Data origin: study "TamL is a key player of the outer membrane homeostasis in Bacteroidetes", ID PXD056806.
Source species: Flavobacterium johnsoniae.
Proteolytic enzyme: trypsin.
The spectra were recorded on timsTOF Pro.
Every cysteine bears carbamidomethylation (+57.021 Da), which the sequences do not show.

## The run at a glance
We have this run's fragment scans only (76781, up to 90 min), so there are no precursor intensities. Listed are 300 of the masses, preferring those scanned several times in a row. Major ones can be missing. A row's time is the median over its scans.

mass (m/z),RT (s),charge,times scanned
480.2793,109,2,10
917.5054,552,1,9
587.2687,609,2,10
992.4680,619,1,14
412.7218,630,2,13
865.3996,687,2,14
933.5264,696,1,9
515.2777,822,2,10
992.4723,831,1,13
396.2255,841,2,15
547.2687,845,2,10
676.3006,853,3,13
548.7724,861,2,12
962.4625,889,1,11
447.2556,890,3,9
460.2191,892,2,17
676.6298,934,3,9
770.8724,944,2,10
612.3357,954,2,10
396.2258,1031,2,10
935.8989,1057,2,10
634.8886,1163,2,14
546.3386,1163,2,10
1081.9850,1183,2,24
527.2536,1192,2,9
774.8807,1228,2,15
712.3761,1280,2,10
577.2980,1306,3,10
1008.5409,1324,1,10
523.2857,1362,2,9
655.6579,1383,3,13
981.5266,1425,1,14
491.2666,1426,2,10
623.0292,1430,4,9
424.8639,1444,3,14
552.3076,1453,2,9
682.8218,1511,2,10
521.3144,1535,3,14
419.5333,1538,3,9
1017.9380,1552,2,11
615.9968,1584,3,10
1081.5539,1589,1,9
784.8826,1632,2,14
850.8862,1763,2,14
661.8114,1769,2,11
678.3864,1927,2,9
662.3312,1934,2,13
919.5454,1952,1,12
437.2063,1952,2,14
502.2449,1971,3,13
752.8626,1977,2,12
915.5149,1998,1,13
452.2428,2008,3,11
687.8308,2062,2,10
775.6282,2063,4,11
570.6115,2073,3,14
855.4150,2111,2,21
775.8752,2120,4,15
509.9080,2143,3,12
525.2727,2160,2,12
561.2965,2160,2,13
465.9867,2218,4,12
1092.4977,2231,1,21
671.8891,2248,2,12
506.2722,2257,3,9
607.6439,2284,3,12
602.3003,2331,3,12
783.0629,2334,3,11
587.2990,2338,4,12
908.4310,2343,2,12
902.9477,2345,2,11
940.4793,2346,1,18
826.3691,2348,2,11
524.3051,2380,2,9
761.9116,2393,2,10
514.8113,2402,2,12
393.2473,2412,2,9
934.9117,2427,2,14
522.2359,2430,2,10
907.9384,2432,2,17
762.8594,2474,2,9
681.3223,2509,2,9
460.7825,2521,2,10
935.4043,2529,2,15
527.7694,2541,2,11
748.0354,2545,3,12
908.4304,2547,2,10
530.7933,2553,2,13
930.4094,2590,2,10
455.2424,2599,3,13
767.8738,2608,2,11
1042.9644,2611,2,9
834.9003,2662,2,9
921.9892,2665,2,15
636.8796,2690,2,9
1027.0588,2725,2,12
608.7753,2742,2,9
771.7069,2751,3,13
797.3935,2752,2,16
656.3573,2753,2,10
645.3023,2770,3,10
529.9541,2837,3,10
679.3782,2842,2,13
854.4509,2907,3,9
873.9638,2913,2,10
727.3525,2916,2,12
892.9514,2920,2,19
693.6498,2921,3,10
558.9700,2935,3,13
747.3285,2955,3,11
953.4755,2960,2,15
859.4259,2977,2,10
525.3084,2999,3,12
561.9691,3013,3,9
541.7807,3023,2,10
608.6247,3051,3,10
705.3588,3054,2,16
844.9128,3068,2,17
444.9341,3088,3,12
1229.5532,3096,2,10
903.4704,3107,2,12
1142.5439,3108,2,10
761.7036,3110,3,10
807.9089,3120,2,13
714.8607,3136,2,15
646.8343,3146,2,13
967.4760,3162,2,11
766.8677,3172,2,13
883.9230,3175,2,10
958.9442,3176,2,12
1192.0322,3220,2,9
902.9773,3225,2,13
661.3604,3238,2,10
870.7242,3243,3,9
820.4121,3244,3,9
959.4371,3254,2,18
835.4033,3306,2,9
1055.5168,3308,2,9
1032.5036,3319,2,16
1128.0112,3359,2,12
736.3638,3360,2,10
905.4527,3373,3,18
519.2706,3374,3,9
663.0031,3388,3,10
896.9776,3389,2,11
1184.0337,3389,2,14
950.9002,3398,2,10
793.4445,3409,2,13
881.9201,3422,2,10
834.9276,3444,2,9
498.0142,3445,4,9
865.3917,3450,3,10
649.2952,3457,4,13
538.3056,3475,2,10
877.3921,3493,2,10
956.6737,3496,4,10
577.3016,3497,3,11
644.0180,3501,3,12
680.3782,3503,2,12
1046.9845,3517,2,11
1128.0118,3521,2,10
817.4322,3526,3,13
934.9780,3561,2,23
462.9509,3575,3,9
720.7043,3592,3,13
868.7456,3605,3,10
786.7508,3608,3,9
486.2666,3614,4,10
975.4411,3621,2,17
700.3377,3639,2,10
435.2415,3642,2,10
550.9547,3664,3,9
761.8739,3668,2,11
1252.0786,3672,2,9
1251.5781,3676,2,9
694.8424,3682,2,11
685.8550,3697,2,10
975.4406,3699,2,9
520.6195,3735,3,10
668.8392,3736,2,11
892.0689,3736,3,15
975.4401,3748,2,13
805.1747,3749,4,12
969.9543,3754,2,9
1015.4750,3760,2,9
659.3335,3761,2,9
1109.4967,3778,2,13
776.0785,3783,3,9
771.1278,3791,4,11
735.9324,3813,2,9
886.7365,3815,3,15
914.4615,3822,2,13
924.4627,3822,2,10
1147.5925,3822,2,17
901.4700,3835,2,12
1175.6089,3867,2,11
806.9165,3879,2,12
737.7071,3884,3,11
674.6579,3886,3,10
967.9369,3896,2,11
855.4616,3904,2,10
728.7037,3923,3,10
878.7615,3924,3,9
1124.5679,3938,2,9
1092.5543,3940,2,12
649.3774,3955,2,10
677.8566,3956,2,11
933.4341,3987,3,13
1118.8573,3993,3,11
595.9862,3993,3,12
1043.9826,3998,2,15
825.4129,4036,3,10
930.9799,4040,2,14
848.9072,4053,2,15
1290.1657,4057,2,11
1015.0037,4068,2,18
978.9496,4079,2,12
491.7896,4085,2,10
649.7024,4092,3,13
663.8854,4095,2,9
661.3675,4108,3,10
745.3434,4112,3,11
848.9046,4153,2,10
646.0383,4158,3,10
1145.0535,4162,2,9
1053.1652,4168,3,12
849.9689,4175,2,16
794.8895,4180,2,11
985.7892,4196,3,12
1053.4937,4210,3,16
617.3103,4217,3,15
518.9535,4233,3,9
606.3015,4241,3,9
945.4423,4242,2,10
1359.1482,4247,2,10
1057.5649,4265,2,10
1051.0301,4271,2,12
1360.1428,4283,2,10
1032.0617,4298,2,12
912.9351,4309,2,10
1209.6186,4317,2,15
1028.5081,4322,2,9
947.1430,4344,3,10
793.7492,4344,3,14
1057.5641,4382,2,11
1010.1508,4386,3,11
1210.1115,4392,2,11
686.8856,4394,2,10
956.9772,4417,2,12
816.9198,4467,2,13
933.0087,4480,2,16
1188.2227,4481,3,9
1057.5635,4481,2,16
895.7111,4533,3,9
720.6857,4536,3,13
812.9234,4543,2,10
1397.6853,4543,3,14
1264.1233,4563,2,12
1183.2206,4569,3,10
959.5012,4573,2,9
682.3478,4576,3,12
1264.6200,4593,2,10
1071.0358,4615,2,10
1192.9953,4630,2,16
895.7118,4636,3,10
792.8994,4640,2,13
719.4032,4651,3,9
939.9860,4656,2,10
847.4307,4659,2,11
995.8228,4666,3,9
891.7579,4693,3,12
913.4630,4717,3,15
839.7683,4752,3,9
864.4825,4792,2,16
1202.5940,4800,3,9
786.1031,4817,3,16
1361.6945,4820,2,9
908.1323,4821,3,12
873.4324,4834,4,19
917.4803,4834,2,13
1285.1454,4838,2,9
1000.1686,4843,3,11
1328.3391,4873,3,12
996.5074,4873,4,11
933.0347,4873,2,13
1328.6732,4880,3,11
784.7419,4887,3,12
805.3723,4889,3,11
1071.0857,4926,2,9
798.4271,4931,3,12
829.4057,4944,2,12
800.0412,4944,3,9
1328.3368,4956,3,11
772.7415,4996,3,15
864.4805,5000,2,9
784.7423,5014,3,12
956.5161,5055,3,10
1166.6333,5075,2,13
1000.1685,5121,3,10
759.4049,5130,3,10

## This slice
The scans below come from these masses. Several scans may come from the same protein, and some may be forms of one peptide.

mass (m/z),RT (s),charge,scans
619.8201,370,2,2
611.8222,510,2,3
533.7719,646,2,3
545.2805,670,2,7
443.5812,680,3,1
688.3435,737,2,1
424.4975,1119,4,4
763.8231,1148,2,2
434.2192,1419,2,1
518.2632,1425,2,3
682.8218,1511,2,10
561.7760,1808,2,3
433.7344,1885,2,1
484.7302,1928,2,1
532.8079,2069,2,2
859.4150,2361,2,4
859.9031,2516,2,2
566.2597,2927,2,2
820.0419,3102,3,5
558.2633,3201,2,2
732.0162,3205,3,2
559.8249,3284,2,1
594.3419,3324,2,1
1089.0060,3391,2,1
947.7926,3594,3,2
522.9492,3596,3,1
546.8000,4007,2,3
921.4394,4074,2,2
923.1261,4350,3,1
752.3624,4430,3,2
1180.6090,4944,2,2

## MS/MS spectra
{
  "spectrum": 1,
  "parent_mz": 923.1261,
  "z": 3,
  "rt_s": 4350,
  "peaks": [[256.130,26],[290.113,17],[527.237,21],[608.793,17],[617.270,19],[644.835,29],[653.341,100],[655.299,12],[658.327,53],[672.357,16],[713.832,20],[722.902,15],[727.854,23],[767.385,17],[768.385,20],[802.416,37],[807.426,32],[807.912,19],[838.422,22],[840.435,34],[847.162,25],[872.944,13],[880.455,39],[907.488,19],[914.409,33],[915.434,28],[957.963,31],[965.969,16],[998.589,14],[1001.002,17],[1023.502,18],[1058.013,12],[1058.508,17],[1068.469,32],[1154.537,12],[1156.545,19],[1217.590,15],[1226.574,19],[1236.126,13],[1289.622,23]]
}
Best candidate: SYHLVAPNYGNVAGVAMGQANPYFAR
Probability correct: 90%
Other candidates: none
Protein: Hypothetical lipoprotein (Fjoh_0820, A5FLS2)
Peak assignments: 653.341 -> y5, 767.385 -> y6, 838.422 -> y7, 1023.502 -> y9, 1154.537 -> y10, 608.793 -> b11^2+, 658.327 -> b12^2+, 1058.013 -> b21^2+, 1058.508 -> b21^2+ iso1

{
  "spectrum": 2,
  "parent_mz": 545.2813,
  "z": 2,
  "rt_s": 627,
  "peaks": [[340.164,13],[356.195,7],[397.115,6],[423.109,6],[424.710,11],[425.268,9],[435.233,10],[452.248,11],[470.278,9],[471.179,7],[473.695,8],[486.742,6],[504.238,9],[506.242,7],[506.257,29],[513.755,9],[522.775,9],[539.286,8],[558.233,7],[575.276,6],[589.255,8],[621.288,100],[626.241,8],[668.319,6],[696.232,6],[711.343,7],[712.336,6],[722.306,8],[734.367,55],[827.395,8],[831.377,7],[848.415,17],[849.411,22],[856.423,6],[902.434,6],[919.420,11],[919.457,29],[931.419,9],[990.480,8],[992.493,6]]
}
Best candidate: VAANLN(+0.98)SGQSK
Probability correct: 98%
Other candidates: none
Protein: TonB-dependent receptor, plug (Fjoh_0252, A5FND7)
Peak assignments: 506.257 -> y5, 621.288 -> y6, 734.367 -> y7, 848.415 -> y8, 424.710 -> y8^2+, 919.457 -> y9, 990.480 -> y10, 356.195 -> b4, 856.423 -> b9, 831.377 -> y8-NH3, 902.434 -> y9-NH3, 486.742 -> y10-H2O^2+, 452.248 -> b5-NH3, 711.343 -> b8-NH3

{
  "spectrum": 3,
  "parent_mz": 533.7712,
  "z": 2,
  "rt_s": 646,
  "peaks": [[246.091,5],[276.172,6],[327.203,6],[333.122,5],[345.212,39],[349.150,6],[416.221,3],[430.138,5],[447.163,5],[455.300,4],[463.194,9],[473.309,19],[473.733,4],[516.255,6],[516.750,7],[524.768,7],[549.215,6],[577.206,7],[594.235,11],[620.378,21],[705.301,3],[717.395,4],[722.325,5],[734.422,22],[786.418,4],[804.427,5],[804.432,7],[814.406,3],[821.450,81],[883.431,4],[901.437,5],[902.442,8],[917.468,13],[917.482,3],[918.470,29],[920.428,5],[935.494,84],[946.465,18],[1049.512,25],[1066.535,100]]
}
Best candidate: MNSNFKPTK
Probability correct: 99%
Other candidates: none
Protein: TonB-dependent receptor, plug (Fjoh_0252, A5FND7)
Peak assignments: 345.212 -> y3, 473.309 -> y4, 620.378 -> y5, 734.422 -> y6, 821.450 -> y7, 935.494 -> y8, 246.091 -> b2, 333.122 -> b3, 447.163 -> b4, 594.235 -> b5, 722.325 -> b6, 920.428 -> b8, 327.203 -> y3-H2O, 455.300 -> y4-H2O, 717.395 -> y6-NH3, 804.427 -> y7-NH3, 917.482 -> y8-H2O, 918.470 -> y8-NH3, 430.138 -> b4-NH3, 577.206 -> b5-NH3, 705.301 -> b6-NH3, 524.768 -> precursor-H2O^2+, 1066.535 -> precursor, 276.172 -> int(FK), 349.150 -> int(SNF), 463.194 -> int(NSNF)

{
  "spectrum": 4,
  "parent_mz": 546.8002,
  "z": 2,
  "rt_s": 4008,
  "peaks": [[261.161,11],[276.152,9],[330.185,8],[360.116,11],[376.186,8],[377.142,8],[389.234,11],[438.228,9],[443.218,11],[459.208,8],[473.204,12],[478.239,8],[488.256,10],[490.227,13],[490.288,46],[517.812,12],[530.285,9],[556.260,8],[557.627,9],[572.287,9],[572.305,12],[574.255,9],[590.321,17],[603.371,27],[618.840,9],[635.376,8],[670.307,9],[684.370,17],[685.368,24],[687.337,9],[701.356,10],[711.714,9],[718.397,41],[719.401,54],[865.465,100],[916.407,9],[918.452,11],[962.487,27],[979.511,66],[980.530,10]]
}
Best candidate: LNFDLTIEK
Probability correct: 99%
Other candidates: none
Protein: DNA-directed RNA polymerase subunit alpha (rpoA, A0A1J7BX58)
Peak assignments: 276.152 -> y2, 389.234 -> y3, 490.288 -> y4, 603.371 -> y5, 718.397 -> y6, 865.465 -> y7, 979.511 -> y8, 490.227 -> b4, 962.487 -> y8-NH3, 473.204 -> b4-NH3, 687.337 -> b6-NH3, 376.186 -> int(FDL), 377.142 -> int(NFD)

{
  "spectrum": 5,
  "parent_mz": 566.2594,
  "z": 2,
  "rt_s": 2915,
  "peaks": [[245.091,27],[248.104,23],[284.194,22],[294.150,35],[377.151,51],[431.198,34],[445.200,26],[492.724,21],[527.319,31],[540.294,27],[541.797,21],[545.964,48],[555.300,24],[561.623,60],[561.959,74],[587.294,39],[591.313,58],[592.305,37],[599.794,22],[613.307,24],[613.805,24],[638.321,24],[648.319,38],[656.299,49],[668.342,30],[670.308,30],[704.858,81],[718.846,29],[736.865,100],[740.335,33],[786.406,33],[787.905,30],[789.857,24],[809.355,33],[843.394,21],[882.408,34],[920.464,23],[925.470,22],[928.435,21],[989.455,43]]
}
Best candidate: FNDVFNTM(+15.99)K
Probability correct: 90%
Other candidates: none
Protein: TonB-dependent receptor, plug (Fjoh_0252, A5FND7)
Peak assignments: 294.150 -> y2, 656.299 -> y5, 492.724 -> y8^2+, 377.151 -> b3, 592.305 -> y5-CH4SO, 245.091 -> b2-NH3

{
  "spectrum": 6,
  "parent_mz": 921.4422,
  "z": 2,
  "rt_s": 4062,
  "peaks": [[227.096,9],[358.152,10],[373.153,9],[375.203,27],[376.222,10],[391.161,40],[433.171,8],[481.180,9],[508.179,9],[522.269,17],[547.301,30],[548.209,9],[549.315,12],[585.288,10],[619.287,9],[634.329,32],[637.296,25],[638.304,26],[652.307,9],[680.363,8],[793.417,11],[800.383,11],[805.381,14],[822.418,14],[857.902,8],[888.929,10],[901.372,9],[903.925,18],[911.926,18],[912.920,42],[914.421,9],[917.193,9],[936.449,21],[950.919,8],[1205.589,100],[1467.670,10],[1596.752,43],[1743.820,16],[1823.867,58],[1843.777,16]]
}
Best candidate: VFQFDPATNTSSPFQR
Probability correct: 99%
Other candidates: none
Protein: TonB-dependent receptor, plug (Fjoh_0252, A5FND7)
Peak assignments: 547.301 -> y4, 634.329 -> y5, 822.418 -> y7, 936.449 -> y8, 1205.589 -> y11, 1467.670 -> y13, 375.203 -> b3, 522.269 -> b4, 637.296 -> b5, 805.381 -> b7, 652.307 -> y12-NH3^2+, 619.287 -> b5-H2O, 912.920 -> precursor-NH3^2+, 391.161 -> int(QFD)

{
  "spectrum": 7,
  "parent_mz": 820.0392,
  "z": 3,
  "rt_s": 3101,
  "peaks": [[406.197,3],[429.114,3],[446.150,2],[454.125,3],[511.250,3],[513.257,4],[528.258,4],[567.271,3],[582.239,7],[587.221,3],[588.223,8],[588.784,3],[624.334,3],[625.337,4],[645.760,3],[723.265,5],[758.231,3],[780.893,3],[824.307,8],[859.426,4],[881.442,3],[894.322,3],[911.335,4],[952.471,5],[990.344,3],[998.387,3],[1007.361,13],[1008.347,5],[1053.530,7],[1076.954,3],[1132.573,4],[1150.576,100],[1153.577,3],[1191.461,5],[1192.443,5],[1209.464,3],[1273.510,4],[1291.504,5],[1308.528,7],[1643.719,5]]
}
Best candidate: TDNDYNTSNPSVPTAEQISNYK
Probability correct: 99%
Other candidates: none
Protein: TonB-dependent receptor, plug (Fjoh_0252, A5FND7)
Peak assignments: 511.250 -> y4, 624.334 -> y5, 881.442 -> y7, 952.471 -> y8, 1053.530 -> y9, 1150.576 -> y10, 446.150 -> b4, 723.265 -> b6, 824.307 -> b7, 911.335 -> b8, 1209.464 -> b11, 1308.528 -> b12, 1132.573 -> y10-H2O, 567.271 -> y10-NH3^2+, 859.426 -> y16-H2O^2+, 894.322 -> b8-NH3, 1007.361 -> b9-H2O, 1008.347 -> b9-NH3, 1191.461 -> b11-H2O, 1192.443 -> b11-NH3, 1291.504 -> b12-NH3

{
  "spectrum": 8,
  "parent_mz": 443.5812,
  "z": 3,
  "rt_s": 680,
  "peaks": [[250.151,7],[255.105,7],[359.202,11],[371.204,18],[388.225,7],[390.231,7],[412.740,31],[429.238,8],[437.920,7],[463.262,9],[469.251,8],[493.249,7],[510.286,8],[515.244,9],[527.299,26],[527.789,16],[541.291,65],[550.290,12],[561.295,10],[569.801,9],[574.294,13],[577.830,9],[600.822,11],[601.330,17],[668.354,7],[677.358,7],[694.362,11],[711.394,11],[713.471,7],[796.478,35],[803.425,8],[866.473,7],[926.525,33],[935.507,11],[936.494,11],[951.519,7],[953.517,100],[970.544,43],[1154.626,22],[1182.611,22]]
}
Best candidate: RVDRPSLEQTK
Probability correct: 99%
Other candidates: none
Protein: TonB-dependent receptor, plug (Fjoh_0252, A5FND7)
Peak assignments: 371.204 -> b3, 527.299 -> b4, 711.394 -> b6, 412.740 -> b7^2+, 953.517 -> b8, 541.291 -> b9^2+, 1182.611 -> b10, 1154.626 -> y10-H2O, 694.362 -> b6-NH3, 935.507 -> b8-H2O, 936.494 -> b8-NH3

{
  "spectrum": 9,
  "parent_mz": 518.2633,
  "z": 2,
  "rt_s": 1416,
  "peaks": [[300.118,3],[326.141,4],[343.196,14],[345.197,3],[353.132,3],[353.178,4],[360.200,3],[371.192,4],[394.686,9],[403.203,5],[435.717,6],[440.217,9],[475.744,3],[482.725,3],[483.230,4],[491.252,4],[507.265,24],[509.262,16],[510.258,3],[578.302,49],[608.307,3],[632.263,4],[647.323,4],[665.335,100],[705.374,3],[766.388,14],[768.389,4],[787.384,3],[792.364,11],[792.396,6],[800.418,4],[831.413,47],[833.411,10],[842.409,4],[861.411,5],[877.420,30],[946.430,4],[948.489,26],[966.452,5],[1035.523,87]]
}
Best candidate: SVT(-18.01)TSAFNAR
Probability correct: 85%
Other candidates: none
Protein: TonB-dependent receptor, plug (Fjoh_0252, A5FND7)
Peak assignments: 360.200 -> y3, 507.265 -> y4, 578.302 -> y5, 665.335 -> y6, 766.388 -> y7, 948.489 -> y9, 371.192 -> b4, 861.411 -> b9, 647.323 -> y6-H2O, 831.413 -> y8-H2O, 353.178 -> b4-H2O, 440.217 -> b5-H2O, 343.196 -> a4, 833.411 -> a9, 509.262 -> precursor-H2O^2+, 1035.523 -> precursor

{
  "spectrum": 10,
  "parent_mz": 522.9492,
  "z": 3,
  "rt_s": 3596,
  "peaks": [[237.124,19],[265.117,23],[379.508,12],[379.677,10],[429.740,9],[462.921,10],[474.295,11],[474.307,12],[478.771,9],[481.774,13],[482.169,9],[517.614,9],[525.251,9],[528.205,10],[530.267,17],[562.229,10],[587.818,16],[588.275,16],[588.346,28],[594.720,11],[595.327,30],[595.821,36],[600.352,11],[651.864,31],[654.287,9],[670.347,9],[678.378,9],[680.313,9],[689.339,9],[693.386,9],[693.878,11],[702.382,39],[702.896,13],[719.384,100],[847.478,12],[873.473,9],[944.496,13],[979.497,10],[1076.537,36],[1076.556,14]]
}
Best candidate: YTLLDNKMNISVR
Probability correct: 99%
Other candidates: none
Protein: TonB-dependent receptor, plug (Fjoh_0252, A5FND7)
Peak assignments: 474.307 -> y4, 588.346 -> y5, 719.384 -> y6, 847.478 -> y7, 1076.556 -> y9, 595.327 -> y10^2+, 651.864 -> y11^2+, 702.382 -> y12^2+, 265.117 -> b2, 979.497 -> b8, 944.496 -> y8-NH3, 530.267 -> y9-NH3^2+, 693.386 -> y12-H2O^2+, 693.878 -> y12-NH3^2+, 237.124 -> a2

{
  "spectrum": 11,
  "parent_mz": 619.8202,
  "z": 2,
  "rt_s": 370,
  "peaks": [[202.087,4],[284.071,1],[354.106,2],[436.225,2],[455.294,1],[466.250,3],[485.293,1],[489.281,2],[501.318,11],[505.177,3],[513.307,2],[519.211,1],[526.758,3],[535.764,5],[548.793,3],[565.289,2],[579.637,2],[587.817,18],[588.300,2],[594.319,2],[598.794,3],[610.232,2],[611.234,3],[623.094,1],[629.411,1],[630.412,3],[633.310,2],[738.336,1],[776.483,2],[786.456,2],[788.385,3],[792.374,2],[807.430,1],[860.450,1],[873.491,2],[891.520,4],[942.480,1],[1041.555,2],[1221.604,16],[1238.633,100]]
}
Best candidate: M(+15.99)NSNFKPTKR
Probability correct: 90%
Other candidates: none
Protein: TonB-dependent receptor, plug (Fjoh_0252, A5FND7)
Peak assignments: 501.318 -> y4, 629.411 -> y5, 776.483 -> y6, 489.281 -> y8^2+, 610.232 -> b5, 738.336 -> b6, 873.491 -> y7-NH3, 1238.633 -> precursor

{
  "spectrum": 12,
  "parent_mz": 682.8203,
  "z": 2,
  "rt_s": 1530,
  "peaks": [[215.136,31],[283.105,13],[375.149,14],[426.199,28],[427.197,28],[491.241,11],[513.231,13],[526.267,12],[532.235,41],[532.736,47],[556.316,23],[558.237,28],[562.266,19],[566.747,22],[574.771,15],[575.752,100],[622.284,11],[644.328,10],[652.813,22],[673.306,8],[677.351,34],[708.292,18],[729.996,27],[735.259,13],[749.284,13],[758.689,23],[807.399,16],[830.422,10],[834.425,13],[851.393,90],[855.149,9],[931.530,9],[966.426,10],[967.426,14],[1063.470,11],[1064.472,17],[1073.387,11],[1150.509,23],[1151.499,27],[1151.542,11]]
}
Best candidate: TLSPDPNDASGYK
Probability correct: 90%
Other candidates: none
Protein: TonB-dependent receptor, plug (Fjoh_0252, A5FND7)
Peak assignments: 851.393 -> y8, 426.199 -> y8^2+, 966.426 -> y9, 1063.470 -> y10, 532.235 -> y10^2+, 1150.509 -> y11, 575.752 -> y11^2+, 215.136 -> b2, 622.284 -> y6-H2O, 566.747 -> y11-H2O^2+, 532.736 -> y10^2+ iso1

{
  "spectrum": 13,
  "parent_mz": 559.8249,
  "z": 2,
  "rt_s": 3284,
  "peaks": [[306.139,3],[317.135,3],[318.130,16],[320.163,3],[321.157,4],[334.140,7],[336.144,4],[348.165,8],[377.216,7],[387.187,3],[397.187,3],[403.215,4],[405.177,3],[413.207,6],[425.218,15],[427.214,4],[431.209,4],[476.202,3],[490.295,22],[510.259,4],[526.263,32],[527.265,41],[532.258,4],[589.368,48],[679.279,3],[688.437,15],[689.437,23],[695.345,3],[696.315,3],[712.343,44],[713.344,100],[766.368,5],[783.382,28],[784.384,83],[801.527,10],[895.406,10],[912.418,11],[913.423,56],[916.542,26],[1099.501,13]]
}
Best candidate: TTDLVVLTTR
Probability correct: 99%
Other candidates: none
Protein: Hypothetical lipoprotein (Fjoh_0820, A5FLS2)
Peak assignments: 377.216 -> y3, 490.295 -> y4, 589.368 -> y5, 688.437 -> y6, 801.527 -> y7, 916.542 -> y8, 318.130 -> b3, 431.209 -> b4, 413.207 -> b4-H2O
Apparently also in the isolation window: GFEAWTSYR, 2+, precursor 558.76. Ions: 334.140 -> b3, 405.177 -> b4, 425.218 -> y3, 526.263 -> y4, 712.343 -> y5, 783.382 -> y6, 912.418 -> y7

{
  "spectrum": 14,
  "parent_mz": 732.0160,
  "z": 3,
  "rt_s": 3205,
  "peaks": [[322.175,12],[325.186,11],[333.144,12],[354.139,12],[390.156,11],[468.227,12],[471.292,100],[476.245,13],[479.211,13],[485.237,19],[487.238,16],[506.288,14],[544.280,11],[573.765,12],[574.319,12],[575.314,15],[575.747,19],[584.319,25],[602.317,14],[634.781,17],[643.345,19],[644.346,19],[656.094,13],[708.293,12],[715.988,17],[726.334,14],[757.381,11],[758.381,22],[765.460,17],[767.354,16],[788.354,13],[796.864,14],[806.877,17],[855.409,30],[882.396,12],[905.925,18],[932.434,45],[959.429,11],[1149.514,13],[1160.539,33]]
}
Best candidate: SSGTGIVNTDIDYNNGDPNIK
Probability correct: 90%
Other candidates: none
Protein: TonB-dependent receptor, plug (Fjoh_0252, A5FND7)
Peak assignments: 471.292 -> y4, 643.345 -> y6, 322.175 -> y6^2+, 757.381 -> y7, 1149.514 -> y10, 796.864 -> y14^2+, 333.144 -> b4, 390.156 -> b5, 602.317 -> b7, 932.434 -> b10, 1160.539 -> b12, 788.354 -> y14-NH3^2+, 485.237 -> b6-H2O, 574.319 -> a7, 726.334 -> precursor-NH3^3+, 325.186 -> int(PNI)

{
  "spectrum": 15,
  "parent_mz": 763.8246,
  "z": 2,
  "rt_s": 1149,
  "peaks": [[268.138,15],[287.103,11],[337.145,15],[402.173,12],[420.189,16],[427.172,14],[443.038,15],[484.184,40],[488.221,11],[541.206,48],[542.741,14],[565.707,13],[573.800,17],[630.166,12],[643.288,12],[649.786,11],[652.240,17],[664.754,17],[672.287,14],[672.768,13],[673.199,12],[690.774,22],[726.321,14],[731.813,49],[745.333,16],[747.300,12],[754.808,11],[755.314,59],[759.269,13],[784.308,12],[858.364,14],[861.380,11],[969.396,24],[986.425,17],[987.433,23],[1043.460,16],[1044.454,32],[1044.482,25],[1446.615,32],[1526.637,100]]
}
Best candidate: QREDNTNQGGGGM(+15.99)F
Probability correct: 90%
Other candidates: none
Protein: TonB-dependent receptor, plug (Fjoh_0252, A5FND7)
Peak assignments: 427.172 -> y4, 484.184 -> y5, 541.206 -> y6, 643.288 -> b5, 858.364 -> b7, 986.425 -> b8, 1043.460 -> b9, 420.189 -> y5-CH4SO, 652.240 -> y7-NH3, 690.774 -> y13-H2O^2+, 268.138 -> b2-NH3, 726.321 -> b6-H2O, 969.396 -> b8-NH3, 672.768 -> b13-NH3^2+, 731.813 -> precursor-CH4SO^2+, 754.808 -> precursor-H2O^2+, 755.314 -> precursor-NH3^2+

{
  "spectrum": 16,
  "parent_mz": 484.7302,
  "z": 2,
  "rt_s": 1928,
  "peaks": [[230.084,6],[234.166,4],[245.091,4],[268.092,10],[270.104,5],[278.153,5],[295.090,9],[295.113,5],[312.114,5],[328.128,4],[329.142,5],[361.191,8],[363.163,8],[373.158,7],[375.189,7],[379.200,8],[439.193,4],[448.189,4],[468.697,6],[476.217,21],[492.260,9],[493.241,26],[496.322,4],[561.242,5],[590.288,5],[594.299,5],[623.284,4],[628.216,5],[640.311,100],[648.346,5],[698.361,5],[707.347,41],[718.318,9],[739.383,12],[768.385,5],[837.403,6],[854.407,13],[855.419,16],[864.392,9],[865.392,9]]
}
Best candidate: NDVFNTMK
Probability correct: 99%
Other candidates: none
Protein: TonB-dependent receptor, plug (Fjoh_0252, A5FND7)
Peak assignments: 278.153 -> y2, 379.200 -> y3, 493.241 -> y4, 640.311 -> y5, 739.383 -> y6, 854.407 -> y7, 329.142 -> b3, 476.217 -> b4, 361.191 -> y3-H2O, 623.284 -> y5-NH3, 312.114 -> b3-NH3, 363.163 -> int(FNT)

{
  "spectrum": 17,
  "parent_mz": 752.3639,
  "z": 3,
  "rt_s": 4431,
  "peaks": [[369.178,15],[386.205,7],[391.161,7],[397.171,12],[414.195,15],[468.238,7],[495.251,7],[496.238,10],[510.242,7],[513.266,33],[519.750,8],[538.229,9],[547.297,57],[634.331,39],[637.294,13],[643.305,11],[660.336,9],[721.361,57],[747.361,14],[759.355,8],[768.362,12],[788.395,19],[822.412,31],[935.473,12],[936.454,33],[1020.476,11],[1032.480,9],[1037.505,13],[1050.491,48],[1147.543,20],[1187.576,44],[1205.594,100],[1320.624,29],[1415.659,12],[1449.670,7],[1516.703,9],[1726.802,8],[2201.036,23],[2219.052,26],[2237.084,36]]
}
Against scan 6, the neutral mass is about 413.20 Da heavier. The peaks in common include scan 6's y4, y5, y7, y8 and y11. Moved by the same mass: that scan's b3 to 788.395 (b7 here), b5 to 1050.491 (b9 here).
Best candidate: QEGVVFQFDPATNTSSPFQR
Probability correct: 99%
Other candidates: none
Protein: TonB-dependent receptor, plug (Fjoh_0252, A5FND7)
Peak assignments: 547.297 -> y4, 634.331 -> y5, 721.361 -> y6, 822.412 -> y7, 936.454 -> y8, 1037.505 -> y9, 1205.594 -> y11, 1320.624 -> y12, 414.195 -> b4, 513.266 -> b5, 660.336 -> b6, 788.395 -> b7, 1050.491 -> b9, 1147.543 -> b10, 1020.476 -> y9-NH3, 1187.576 -> y11-H2O, 1449.670 -> y13-H2O, 397.171 -> b4-NH3, 495.251 -> b5-H2O, 496.238 -> b5-NH3, 643.305 -> b6-NH3, 1032.480 -> b9-H2O, 1415.659 -> b13-H2O, 1516.703 -> b14-H2O, 386.205 -> a4, 391.161 -> int(QFD), 538.229 -> int(FQFD)

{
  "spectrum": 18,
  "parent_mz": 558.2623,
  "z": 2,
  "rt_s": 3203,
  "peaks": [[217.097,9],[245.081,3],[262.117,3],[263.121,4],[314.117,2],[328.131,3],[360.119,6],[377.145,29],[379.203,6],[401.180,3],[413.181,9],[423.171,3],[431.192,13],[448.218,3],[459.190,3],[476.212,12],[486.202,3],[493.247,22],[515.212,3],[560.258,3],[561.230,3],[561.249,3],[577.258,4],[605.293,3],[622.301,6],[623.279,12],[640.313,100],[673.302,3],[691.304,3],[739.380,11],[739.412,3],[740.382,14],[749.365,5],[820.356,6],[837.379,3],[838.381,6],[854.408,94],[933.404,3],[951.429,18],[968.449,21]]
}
Against scan 16, the neutral mass is about 147.06 Da heavier. Recurring here: scan 16's y3, y4, y5, y6 and y7. Moved by the same mass: scan 16's b3 to 476.212 (b4 here), b4 to 623.279 (b5 here).
Best candidate: FNDVFNTMK
Probability correct: 99%
Other candidates: none
Protein: TonB-dependent receptor, plug (Fjoh_0252, A5FND7)
Peak assignments: 379.203 -> y3, 493.247 -> y4, 640.313 -> y5, 739.380 -> y6, 854.408 -> y7, 968.449 -> y8, 262.117 -> b2, 377.145 -> b3, 476.212 -> b4, 623.279 -> b5, 838.381 -> b7, 622.301 -> y5-H2O, 837.379 -> y7-NH3, 951.429 -> y8-NH3, 360.119 -> b3-NH3, 459.190 -> b4-NH3, 820.356 -> b7-H2O, 448.218 -> a4

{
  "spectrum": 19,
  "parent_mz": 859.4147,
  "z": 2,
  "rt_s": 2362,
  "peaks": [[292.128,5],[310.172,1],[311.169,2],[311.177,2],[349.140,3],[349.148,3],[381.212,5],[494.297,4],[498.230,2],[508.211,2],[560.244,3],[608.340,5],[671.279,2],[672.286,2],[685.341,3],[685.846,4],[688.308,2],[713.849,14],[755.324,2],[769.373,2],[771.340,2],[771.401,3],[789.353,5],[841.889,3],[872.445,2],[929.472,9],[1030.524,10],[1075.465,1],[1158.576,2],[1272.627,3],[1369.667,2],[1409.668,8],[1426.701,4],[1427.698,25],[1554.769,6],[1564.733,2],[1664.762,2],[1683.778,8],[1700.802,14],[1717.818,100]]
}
Best candidate: YQGPNQTGTYNLAYK
Probability correct: 99%
Other candidates: none
Protein: TonB-dependent receptor, plug (Fjoh_0252, A5FND7)
Peak assignments: 310.172 -> y2, 381.212 -> y3, 494.297 -> y4, 608.340 -> y5, 771.401 -> y6, 872.445 -> y7, 929.472 -> y8, 1030.524 -> y9, 1158.576 -> y10, 1272.627 -> y11, 1369.667 -> y12, 685.341 -> y12^2+, 1426.701 -> y13, 713.849 -> y13^2+, 1554.769 -> y14, 292.128 -> b2, 349.148 -> b3, 560.244 -> b5, 688.308 -> b6, 789.353 -> b7, 1409.668 -> y13-NH3, 769.373 -> y14-NH3^2+, 671.279 -> b6-NH3, 771.340 -> b7-H2O, 1717.818 -> precursor, 498.230 -> int(PNQTG), 685.846 -> y12^2+ iso1

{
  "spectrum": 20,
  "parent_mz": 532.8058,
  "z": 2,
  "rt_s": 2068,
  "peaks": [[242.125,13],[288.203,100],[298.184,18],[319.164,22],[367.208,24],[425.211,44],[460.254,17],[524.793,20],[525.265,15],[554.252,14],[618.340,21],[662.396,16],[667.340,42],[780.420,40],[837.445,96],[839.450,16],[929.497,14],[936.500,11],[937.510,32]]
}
Best candidate: KVTYLGDLR
Probability correct: 99%
Other candidates: none
Protein: Uncharacterized OsmC-related protein (SAMN05444388_105127, A0A1M5NUG0)
Peak assignments: 288.203 -> y2, 460.254 -> y4, 837.445 -> y7, 936.500 -> y8, 662.396 -> b6

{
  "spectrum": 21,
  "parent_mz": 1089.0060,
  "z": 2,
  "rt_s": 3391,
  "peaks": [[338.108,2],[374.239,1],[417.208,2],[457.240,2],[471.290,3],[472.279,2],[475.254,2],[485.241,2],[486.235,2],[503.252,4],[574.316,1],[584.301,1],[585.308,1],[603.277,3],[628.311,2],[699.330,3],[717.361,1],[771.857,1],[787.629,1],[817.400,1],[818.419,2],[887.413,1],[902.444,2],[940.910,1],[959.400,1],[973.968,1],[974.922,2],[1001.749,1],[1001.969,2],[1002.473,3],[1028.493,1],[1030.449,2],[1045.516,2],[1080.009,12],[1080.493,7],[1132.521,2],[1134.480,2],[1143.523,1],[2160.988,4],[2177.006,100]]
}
Best candidate: SSGTGIVNTDIDYN(-17.03)NGDPNIK
Probability correct: 15%
Other candidates: SSGTGIVNTDIDYNN(-17.03)GDPNIK (confidence 15%)
Too few site-determining ions to place the modification firmly.
Protein: TonB-dependent receptor, plug (Fjoh_0252, A5FND7), if the peptide is right
Peak assignments for the leading candidate: 374.239 -> y3, 471.290 -> y4, 1001.969 -> y19^2+, 503.252 -> b6, 817.400 -> b9, 1045.516 -> b11, 485.241 -> b6-H2O, 584.301 -> b7-H2O, 699.330 -> b8-NH3, 1028.493 -> b11-NH3, 1143.523 -> b12-NH3, 475.254 -> a6, 1080.009 -> precursor-H2O^2+, 1080.493 -> precursor-NH3^2+, 2177.006 -> precursor, 1002.473 -> y19^2+ iso1

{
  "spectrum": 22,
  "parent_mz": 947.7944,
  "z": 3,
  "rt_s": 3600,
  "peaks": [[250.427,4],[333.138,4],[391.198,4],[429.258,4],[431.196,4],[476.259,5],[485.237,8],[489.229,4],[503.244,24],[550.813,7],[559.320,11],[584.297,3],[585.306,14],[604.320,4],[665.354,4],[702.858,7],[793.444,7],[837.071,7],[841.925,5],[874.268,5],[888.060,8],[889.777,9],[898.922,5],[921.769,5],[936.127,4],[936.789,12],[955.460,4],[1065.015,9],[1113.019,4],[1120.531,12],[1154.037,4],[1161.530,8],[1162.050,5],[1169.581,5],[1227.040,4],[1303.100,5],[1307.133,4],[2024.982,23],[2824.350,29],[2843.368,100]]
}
Best candidate: SSGTGIVNTDIDYNN(+0.98)GDPNIKNIYQK
Probability correct: 80%
Other candidates: none
Protein: TonB-dependent receptor, plug (Fjoh_0252, A5FND7), if the peptide is right
Peak assignments: 665.354 -> y5, 793.444 -> y6, 559.320 -> y9^2+, 702.858 -> y12^2+, 898.922 -> y15^2+, 955.460 -> y16^2+, 2024.982 -> y17, 1120.531 -> y19^2+, 333.138 -> b4, 503.244 -> b6, 550.813 -> y9-NH3^2+, 1161.530 -> y20-NH3^2+, 485.237 -> b6-H2O, 584.297 -> b7-H2O, 391.198 -> int(NIY)

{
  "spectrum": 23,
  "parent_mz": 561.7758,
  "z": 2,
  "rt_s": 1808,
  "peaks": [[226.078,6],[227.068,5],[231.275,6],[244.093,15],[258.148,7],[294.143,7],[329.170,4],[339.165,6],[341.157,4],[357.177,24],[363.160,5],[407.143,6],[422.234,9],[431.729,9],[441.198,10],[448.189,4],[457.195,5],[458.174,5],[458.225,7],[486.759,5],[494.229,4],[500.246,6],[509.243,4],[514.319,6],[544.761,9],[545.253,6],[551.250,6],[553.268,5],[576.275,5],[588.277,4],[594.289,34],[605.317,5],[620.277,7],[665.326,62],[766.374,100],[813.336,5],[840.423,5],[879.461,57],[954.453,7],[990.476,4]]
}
Best candidate: DQLTAGDFQK
Probability correct: 99%
Other candidates: none
Protein: DNA-directed RNA polymerase subunit alpha (rpoA, A0A1J7BX58)
Peak assignments: 594.289 -> y5, 665.326 -> y6, 766.374 -> y7, 879.461 -> y8, 244.093 -> b2, 357.177 -> b3, 458.225 -> b4, 258.148 -> y2-NH3, 576.275 -> y5-H2O, 227.068 -> b2-NH3, 339.165 -> b3-H2O, 441.198 -> b4-NH3

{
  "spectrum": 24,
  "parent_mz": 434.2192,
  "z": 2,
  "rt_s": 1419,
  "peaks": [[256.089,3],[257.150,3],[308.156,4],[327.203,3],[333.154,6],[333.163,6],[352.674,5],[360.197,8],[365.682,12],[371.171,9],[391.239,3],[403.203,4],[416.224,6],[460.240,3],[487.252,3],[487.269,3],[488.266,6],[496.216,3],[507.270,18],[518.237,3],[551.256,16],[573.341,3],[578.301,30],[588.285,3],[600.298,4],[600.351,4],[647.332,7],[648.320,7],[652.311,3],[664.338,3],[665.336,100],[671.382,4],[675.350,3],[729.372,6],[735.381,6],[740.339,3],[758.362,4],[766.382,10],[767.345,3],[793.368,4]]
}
Compared with scan 9, the neutral mass is about 168.09 Da lighter. Shared peaks include that scan's y3, y4, y5, y6 and y7.
Best candidate: TTSAFNAR
Probability correct: 99%
Other candidates: none
Protein: TonB-dependent receptor, plug (Fjoh_0252, A5FND7)
Peak assignments: 360.197 -> y3, 507.270 -> y4, 578.301 -> y5, 665.336 -> y6, 766.382 -> y7, 647.332 -> y6-H2O, 648.320 -> y6-NH3, 333.154 -> int(AFN)

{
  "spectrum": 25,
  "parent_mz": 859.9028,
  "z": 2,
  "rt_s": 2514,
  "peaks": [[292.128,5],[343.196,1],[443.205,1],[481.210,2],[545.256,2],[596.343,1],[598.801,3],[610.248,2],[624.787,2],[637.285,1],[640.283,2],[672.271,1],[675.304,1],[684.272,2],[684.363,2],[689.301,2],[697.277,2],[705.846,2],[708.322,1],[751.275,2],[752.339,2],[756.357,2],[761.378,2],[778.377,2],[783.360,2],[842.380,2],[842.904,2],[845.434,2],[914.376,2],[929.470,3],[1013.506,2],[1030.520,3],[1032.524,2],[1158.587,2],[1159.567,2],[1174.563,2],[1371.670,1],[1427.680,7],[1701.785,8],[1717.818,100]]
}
Against scan 19, the neutral mass is about 0.98 Da heavier. The peaks in common include that scan's b2, y8 and y9. Moved by the same mass: scan 19's y10 to 1159.567, y13 to 1427.680.
Best candidate: YQGPNQ(+0.98)TGTYNLAYK
Probability correct: 65%
Other candidates: YQGPN(+0.98)QTGTYNLAYK (confidence 20%)
Too few site-determining ions to place the modification firmly.
Protein: TonB-dependent receptor, plug (Fjoh_0252, A5FND7)
Peak assignments for the leading candidate: 929.470 -> y8, 1030.520 -> y9, 1159.567 -> y10, 1427.680 -> y13, 778.377 -> y14^2+, 292.128 -> b2, 689.301 -> b6, 1013.506 -> y9-NH3, 672.271 -> b6-NH3

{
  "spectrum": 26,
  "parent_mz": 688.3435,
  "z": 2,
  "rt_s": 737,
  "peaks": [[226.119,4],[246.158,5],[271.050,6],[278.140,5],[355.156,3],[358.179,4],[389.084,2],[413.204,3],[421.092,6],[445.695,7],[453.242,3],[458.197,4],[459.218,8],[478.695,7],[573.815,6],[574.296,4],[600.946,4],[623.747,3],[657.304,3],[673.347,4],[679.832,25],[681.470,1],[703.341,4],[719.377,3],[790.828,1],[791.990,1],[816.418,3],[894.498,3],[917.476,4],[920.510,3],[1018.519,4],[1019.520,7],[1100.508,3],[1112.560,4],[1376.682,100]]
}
Best candidate: NDKTTLEAGAEAR
Probability correct: 99%
Other candidates: none
Protein: TonB-dependent receptor, plug (Fjoh_0252, A5FND7)
Peak assignments: 246.158 -> y2, 574.296 -> y6, 703.341 -> y7, 816.418 -> y8, 917.476 -> y9, 1018.519 -> y10, 573.815 -> y11^2+, 358.179 -> b3, 459.218 -> b4, 673.347 -> b6, 679.832 -> precursor-NH3^2+

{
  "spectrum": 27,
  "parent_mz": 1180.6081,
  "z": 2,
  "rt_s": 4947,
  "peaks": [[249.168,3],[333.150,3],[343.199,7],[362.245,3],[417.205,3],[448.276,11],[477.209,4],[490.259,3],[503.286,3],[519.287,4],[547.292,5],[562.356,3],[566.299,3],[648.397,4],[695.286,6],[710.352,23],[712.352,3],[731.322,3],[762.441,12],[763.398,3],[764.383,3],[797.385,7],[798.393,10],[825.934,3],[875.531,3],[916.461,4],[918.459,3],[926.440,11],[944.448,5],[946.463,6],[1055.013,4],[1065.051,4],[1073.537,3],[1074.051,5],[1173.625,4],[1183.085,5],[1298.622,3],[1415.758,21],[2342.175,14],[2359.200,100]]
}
Best candidate: not identified
Several fragments fit a peptide of similar m/z: TIQFGYSFPQEWINSISLTK, 2+, precursor 1180.10. Ions: 343.199 -> b3, 448.276 -> y4, 547.292 -> b5, 648.397 -> y6, 710.352 -> b6, 797.385 -> b7, 944.448 -> b8, 1415.758 -> y12

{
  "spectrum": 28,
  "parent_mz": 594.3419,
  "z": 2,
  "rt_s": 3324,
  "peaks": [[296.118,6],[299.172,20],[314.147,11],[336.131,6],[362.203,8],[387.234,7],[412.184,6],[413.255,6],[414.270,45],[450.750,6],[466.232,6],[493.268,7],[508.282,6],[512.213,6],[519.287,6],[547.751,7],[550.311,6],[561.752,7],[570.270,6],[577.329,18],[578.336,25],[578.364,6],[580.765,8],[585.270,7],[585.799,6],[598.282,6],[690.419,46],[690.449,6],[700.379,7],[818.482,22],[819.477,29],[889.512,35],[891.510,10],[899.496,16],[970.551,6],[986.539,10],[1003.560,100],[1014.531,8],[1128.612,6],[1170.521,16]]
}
Best candidate: ALNAQLYGPLK
Probability correct: 99%
Other candidates: none
Protein: Hypothetical lipoprotein (Fjoh_0820, A5FLS2)
Peak assignments: 414.270 -> y4, 577.329 -> y5, 690.419 -> y6, 818.482 -> y7, 889.512 -> y8, 1003.560 -> y9, 299.172 -> b3, 986.539 -> y9-NH3, 550.311 -> y10-NH3^2+, 314.147 -> int(NAQ)

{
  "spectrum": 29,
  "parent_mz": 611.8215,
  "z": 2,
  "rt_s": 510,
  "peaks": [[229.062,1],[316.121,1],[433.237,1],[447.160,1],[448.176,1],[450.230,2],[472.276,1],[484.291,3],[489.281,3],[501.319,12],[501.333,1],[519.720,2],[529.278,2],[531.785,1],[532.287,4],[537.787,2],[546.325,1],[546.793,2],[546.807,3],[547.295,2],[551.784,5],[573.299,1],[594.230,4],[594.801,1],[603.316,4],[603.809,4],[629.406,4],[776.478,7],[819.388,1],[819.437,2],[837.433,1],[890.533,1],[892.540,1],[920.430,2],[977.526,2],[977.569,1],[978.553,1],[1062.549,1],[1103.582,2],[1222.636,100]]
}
Relative to scan 11, the neutral mass is about 16.00 Da lighter. Recurring here: that scan's y4, y5, y6 and y8^2+. Moved by the same mass: scan 11's b5 to 594.230.
Best candidate: MNSNFKPTKR
Probability correct: 99%
Other candidates: none
Protein: TonB-dependent receptor, plug (Fjoh_0252, A5FND7)
Peak assignments: 501.319 -> y4, 629.406 -> y5, 776.478 -> y6, 890.533 -> y7, 977.569 -> y8, 489.281 -> y8^2+, 447.160 -> b4, 594.230 -> b5, 819.388 -> b7, 920.430 -> b8, 484.291 -> y4-NH3, 537.787 -> y9-NH3^2+, 229.062 -> b2-NH3, 603.316 -> precursor-NH3^2+, 1222.636 -> precursor

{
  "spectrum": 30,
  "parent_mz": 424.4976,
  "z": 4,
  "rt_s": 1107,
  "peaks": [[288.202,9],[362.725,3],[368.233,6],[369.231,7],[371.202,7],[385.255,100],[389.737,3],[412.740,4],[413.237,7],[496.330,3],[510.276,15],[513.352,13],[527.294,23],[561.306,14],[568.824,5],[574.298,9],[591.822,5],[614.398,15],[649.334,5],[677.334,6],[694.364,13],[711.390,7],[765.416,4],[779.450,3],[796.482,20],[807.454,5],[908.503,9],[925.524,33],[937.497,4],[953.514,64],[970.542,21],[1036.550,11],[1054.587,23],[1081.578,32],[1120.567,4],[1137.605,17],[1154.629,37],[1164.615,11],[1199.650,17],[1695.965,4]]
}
Compared with scan 8, this peptide measures about 366.24 Da heavier. Shared peaks include that scan's b3, b6, b7^2+ and b8.
Best candidate: RVDRPSLEQTKPIR
Probability correct: 99%
Other candidates: none
Protein: TonB-dependent receptor, plug (Fjoh_0252, A5FND7)
Peak assignments: 288.202 -> y2, 385.255 -> y3, 513.352 -> y4, 614.398 -> y5, 371.202 -> b3, 711.390 -> b6, 412.740 -> b7^2+, 953.514 -> b8, 1081.578 -> b9, 591.822 -> b10^2+, 368.233 -> y3-NH3, 496.330 -> y4-NH3, 362.725 -> y6-H2O^2+, 1054.587 -> y9-NH3, 510.276 -> b4-NH3, 694.364 -> b6-NH3, 807.454 -> b7-NH3, 1164.615 -> b10-H2O, 925.524 -> a8

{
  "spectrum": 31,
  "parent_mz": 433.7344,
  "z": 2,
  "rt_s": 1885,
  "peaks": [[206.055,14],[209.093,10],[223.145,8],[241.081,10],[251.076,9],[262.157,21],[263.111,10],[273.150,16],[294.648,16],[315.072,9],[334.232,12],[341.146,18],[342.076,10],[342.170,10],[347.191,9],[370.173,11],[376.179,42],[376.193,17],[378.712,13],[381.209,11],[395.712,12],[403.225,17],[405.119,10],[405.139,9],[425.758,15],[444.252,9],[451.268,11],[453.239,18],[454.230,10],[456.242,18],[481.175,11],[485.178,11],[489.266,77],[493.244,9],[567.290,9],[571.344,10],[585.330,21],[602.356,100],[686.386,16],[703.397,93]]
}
Best candidate: YTLLDNK
Probability correct: 95%
Other candidates: none
Protein: TonB-dependent receptor, plug (Fjoh_0252, A5FND7)
Peak assignments: 376.179 -> y3, 489.266 -> y4, 602.356 -> y5, 703.397 -> y6, 585.330 -> y5-NH3, 456.242 -> int(LLDN)

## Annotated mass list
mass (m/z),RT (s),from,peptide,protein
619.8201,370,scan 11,M(+15.99)NSNFKPTKR,"TonB-dependent receptor, plug (A5FND7)"
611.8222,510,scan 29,MNSNFKPTKR,"TonB-dependent receptor, plug (A5FND7)"
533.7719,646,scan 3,MNSNFKPTK,"TonB-dependent receptor, plug (A5FND7)"
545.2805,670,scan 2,VAANLN(+0.98)SGQSK,"TonB-dependent receptor, plug (A5FND7)"
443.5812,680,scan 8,RVDRPSLEQTK,"TonB-dependent receptor, plug (A5FND7)"
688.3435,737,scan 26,NDKTTLEAGAEAR,"TonB-dependent receptor, plug (A5FND7)"
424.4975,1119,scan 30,RVDRPSLEQTKPIR,"TonB-dependent receptor, plug (A5FND7)"
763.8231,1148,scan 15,QREDNTNQGGGGM(+15.99)F,"TonB-dependent receptor, plug (A5FND7)"
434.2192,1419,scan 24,TTSAFNAR,"TonB-dependent receptor, plug (A5FND7)"
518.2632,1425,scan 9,SVT(-18.01)TSAFNAR,"TonB-dependent receptor, plug (A5FND7)"
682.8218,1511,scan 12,TLSPDPNDASGYK,"TonB-dependent receptor, plug (A5FND7)"
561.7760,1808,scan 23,DQLTAGDFQK,rpoA
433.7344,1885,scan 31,YTLLDNK,"TonB-dependent receptor, plug (A5FND7)"
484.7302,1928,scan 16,NDVFNTMK,"TonB-dependent receptor, plug (A5FND7)"
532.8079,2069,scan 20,KVTYLGDLR,Uncharacterized OsmC-related protein (A0A1M5NUG0)
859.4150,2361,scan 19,YQGPNQTGTYNLAYK,"TonB-dependent receptor, plug (A5FND7)"
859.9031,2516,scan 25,YQGPNQ(+0.98)TGTYNLAYK (site uncertain),"TonB-dependent receptor, plug (A5FND7)"
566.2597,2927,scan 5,FNDVFNTM(+15.99)K,"TonB-dependent receptor, plug (A5FND7)"
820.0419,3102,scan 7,TDNDYNTSNPSVPTAEQISNYK,"TonB-dependent receptor, plug (A5FND7)"
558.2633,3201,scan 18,FNDVFNTMK,"TonB-dependent receptor, plug (A5FND7)"
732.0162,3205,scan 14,SSGTGIVNTDIDYNNGDPNIK,"TonB-dependent receptor, plug (A5FND7)"
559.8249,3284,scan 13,TTDLVVLTTR,Hypothetical lipoprotein (A5FLS2)
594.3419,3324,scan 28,ALNAQLYGPLK,Hypothetical lipoprotein (A5FLS2)
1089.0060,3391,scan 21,SSGTGIVNTDIDYN(-17.03)NGDPNIK (only a guess),"TonB-dependent receptor, plug (A5FND7), if the peptide is right"
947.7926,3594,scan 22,SSGTGIVNTDIDYNN(+0.98)GDPNIKNIYQK (uncertain),"TonB-dependent receptor, plug (A5FND7), if the peptide is right"
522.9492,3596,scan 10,YTLLDNKMNISVR,"TonB-dependent receptor, plug (A5FND7)"
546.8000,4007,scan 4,LNFDLTIEK,rpoA
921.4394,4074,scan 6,VFQFDPATNTSSPFQR,"TonB-dependent receptor, plug (A5FND7)"
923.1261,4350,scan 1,SYHLVAPNYGNVAGVAMGQANPYFAR,Hypothetical lipoprotein (A5FLS2)
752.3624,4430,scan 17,QEGVVFQFDPATNTSSPFQR,"TonB-dependent receptor, plug (A5FND7)"
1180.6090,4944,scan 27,unknown,-

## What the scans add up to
- Scans 1, 13 and 28: 3 peptides of Hypothetical lipoprotein (Fjoh_0820, A5FLS2). These scans cover residues 146-171, 293-303 and 368-377 of its 524 residues.
- Scans 2, 3, 5, 6, 7, 8, 9, 10, 11, 12, 14, 15, 16, 17, 18, 19, 24, 25, 26, 29, 30 and 31: 19 peptides of TonB-dependent receptor, plug (Fjoh_0252, A5FND7). These scans cover residues 323-343, 351-365, 430-442, 446-467, 499-509, 540-553, 605-617, 658-697, 729-750 and 792-805 of its 805 residues. Scans 21 and 22 may belong here too.
- Scans 4 and 23: 2 peptides of DNA-directed RNA polymerase subunit alpha (rpoA, A0A1J7BX58). These scans cover residues 108-117 and 140-148 of its 330 residues.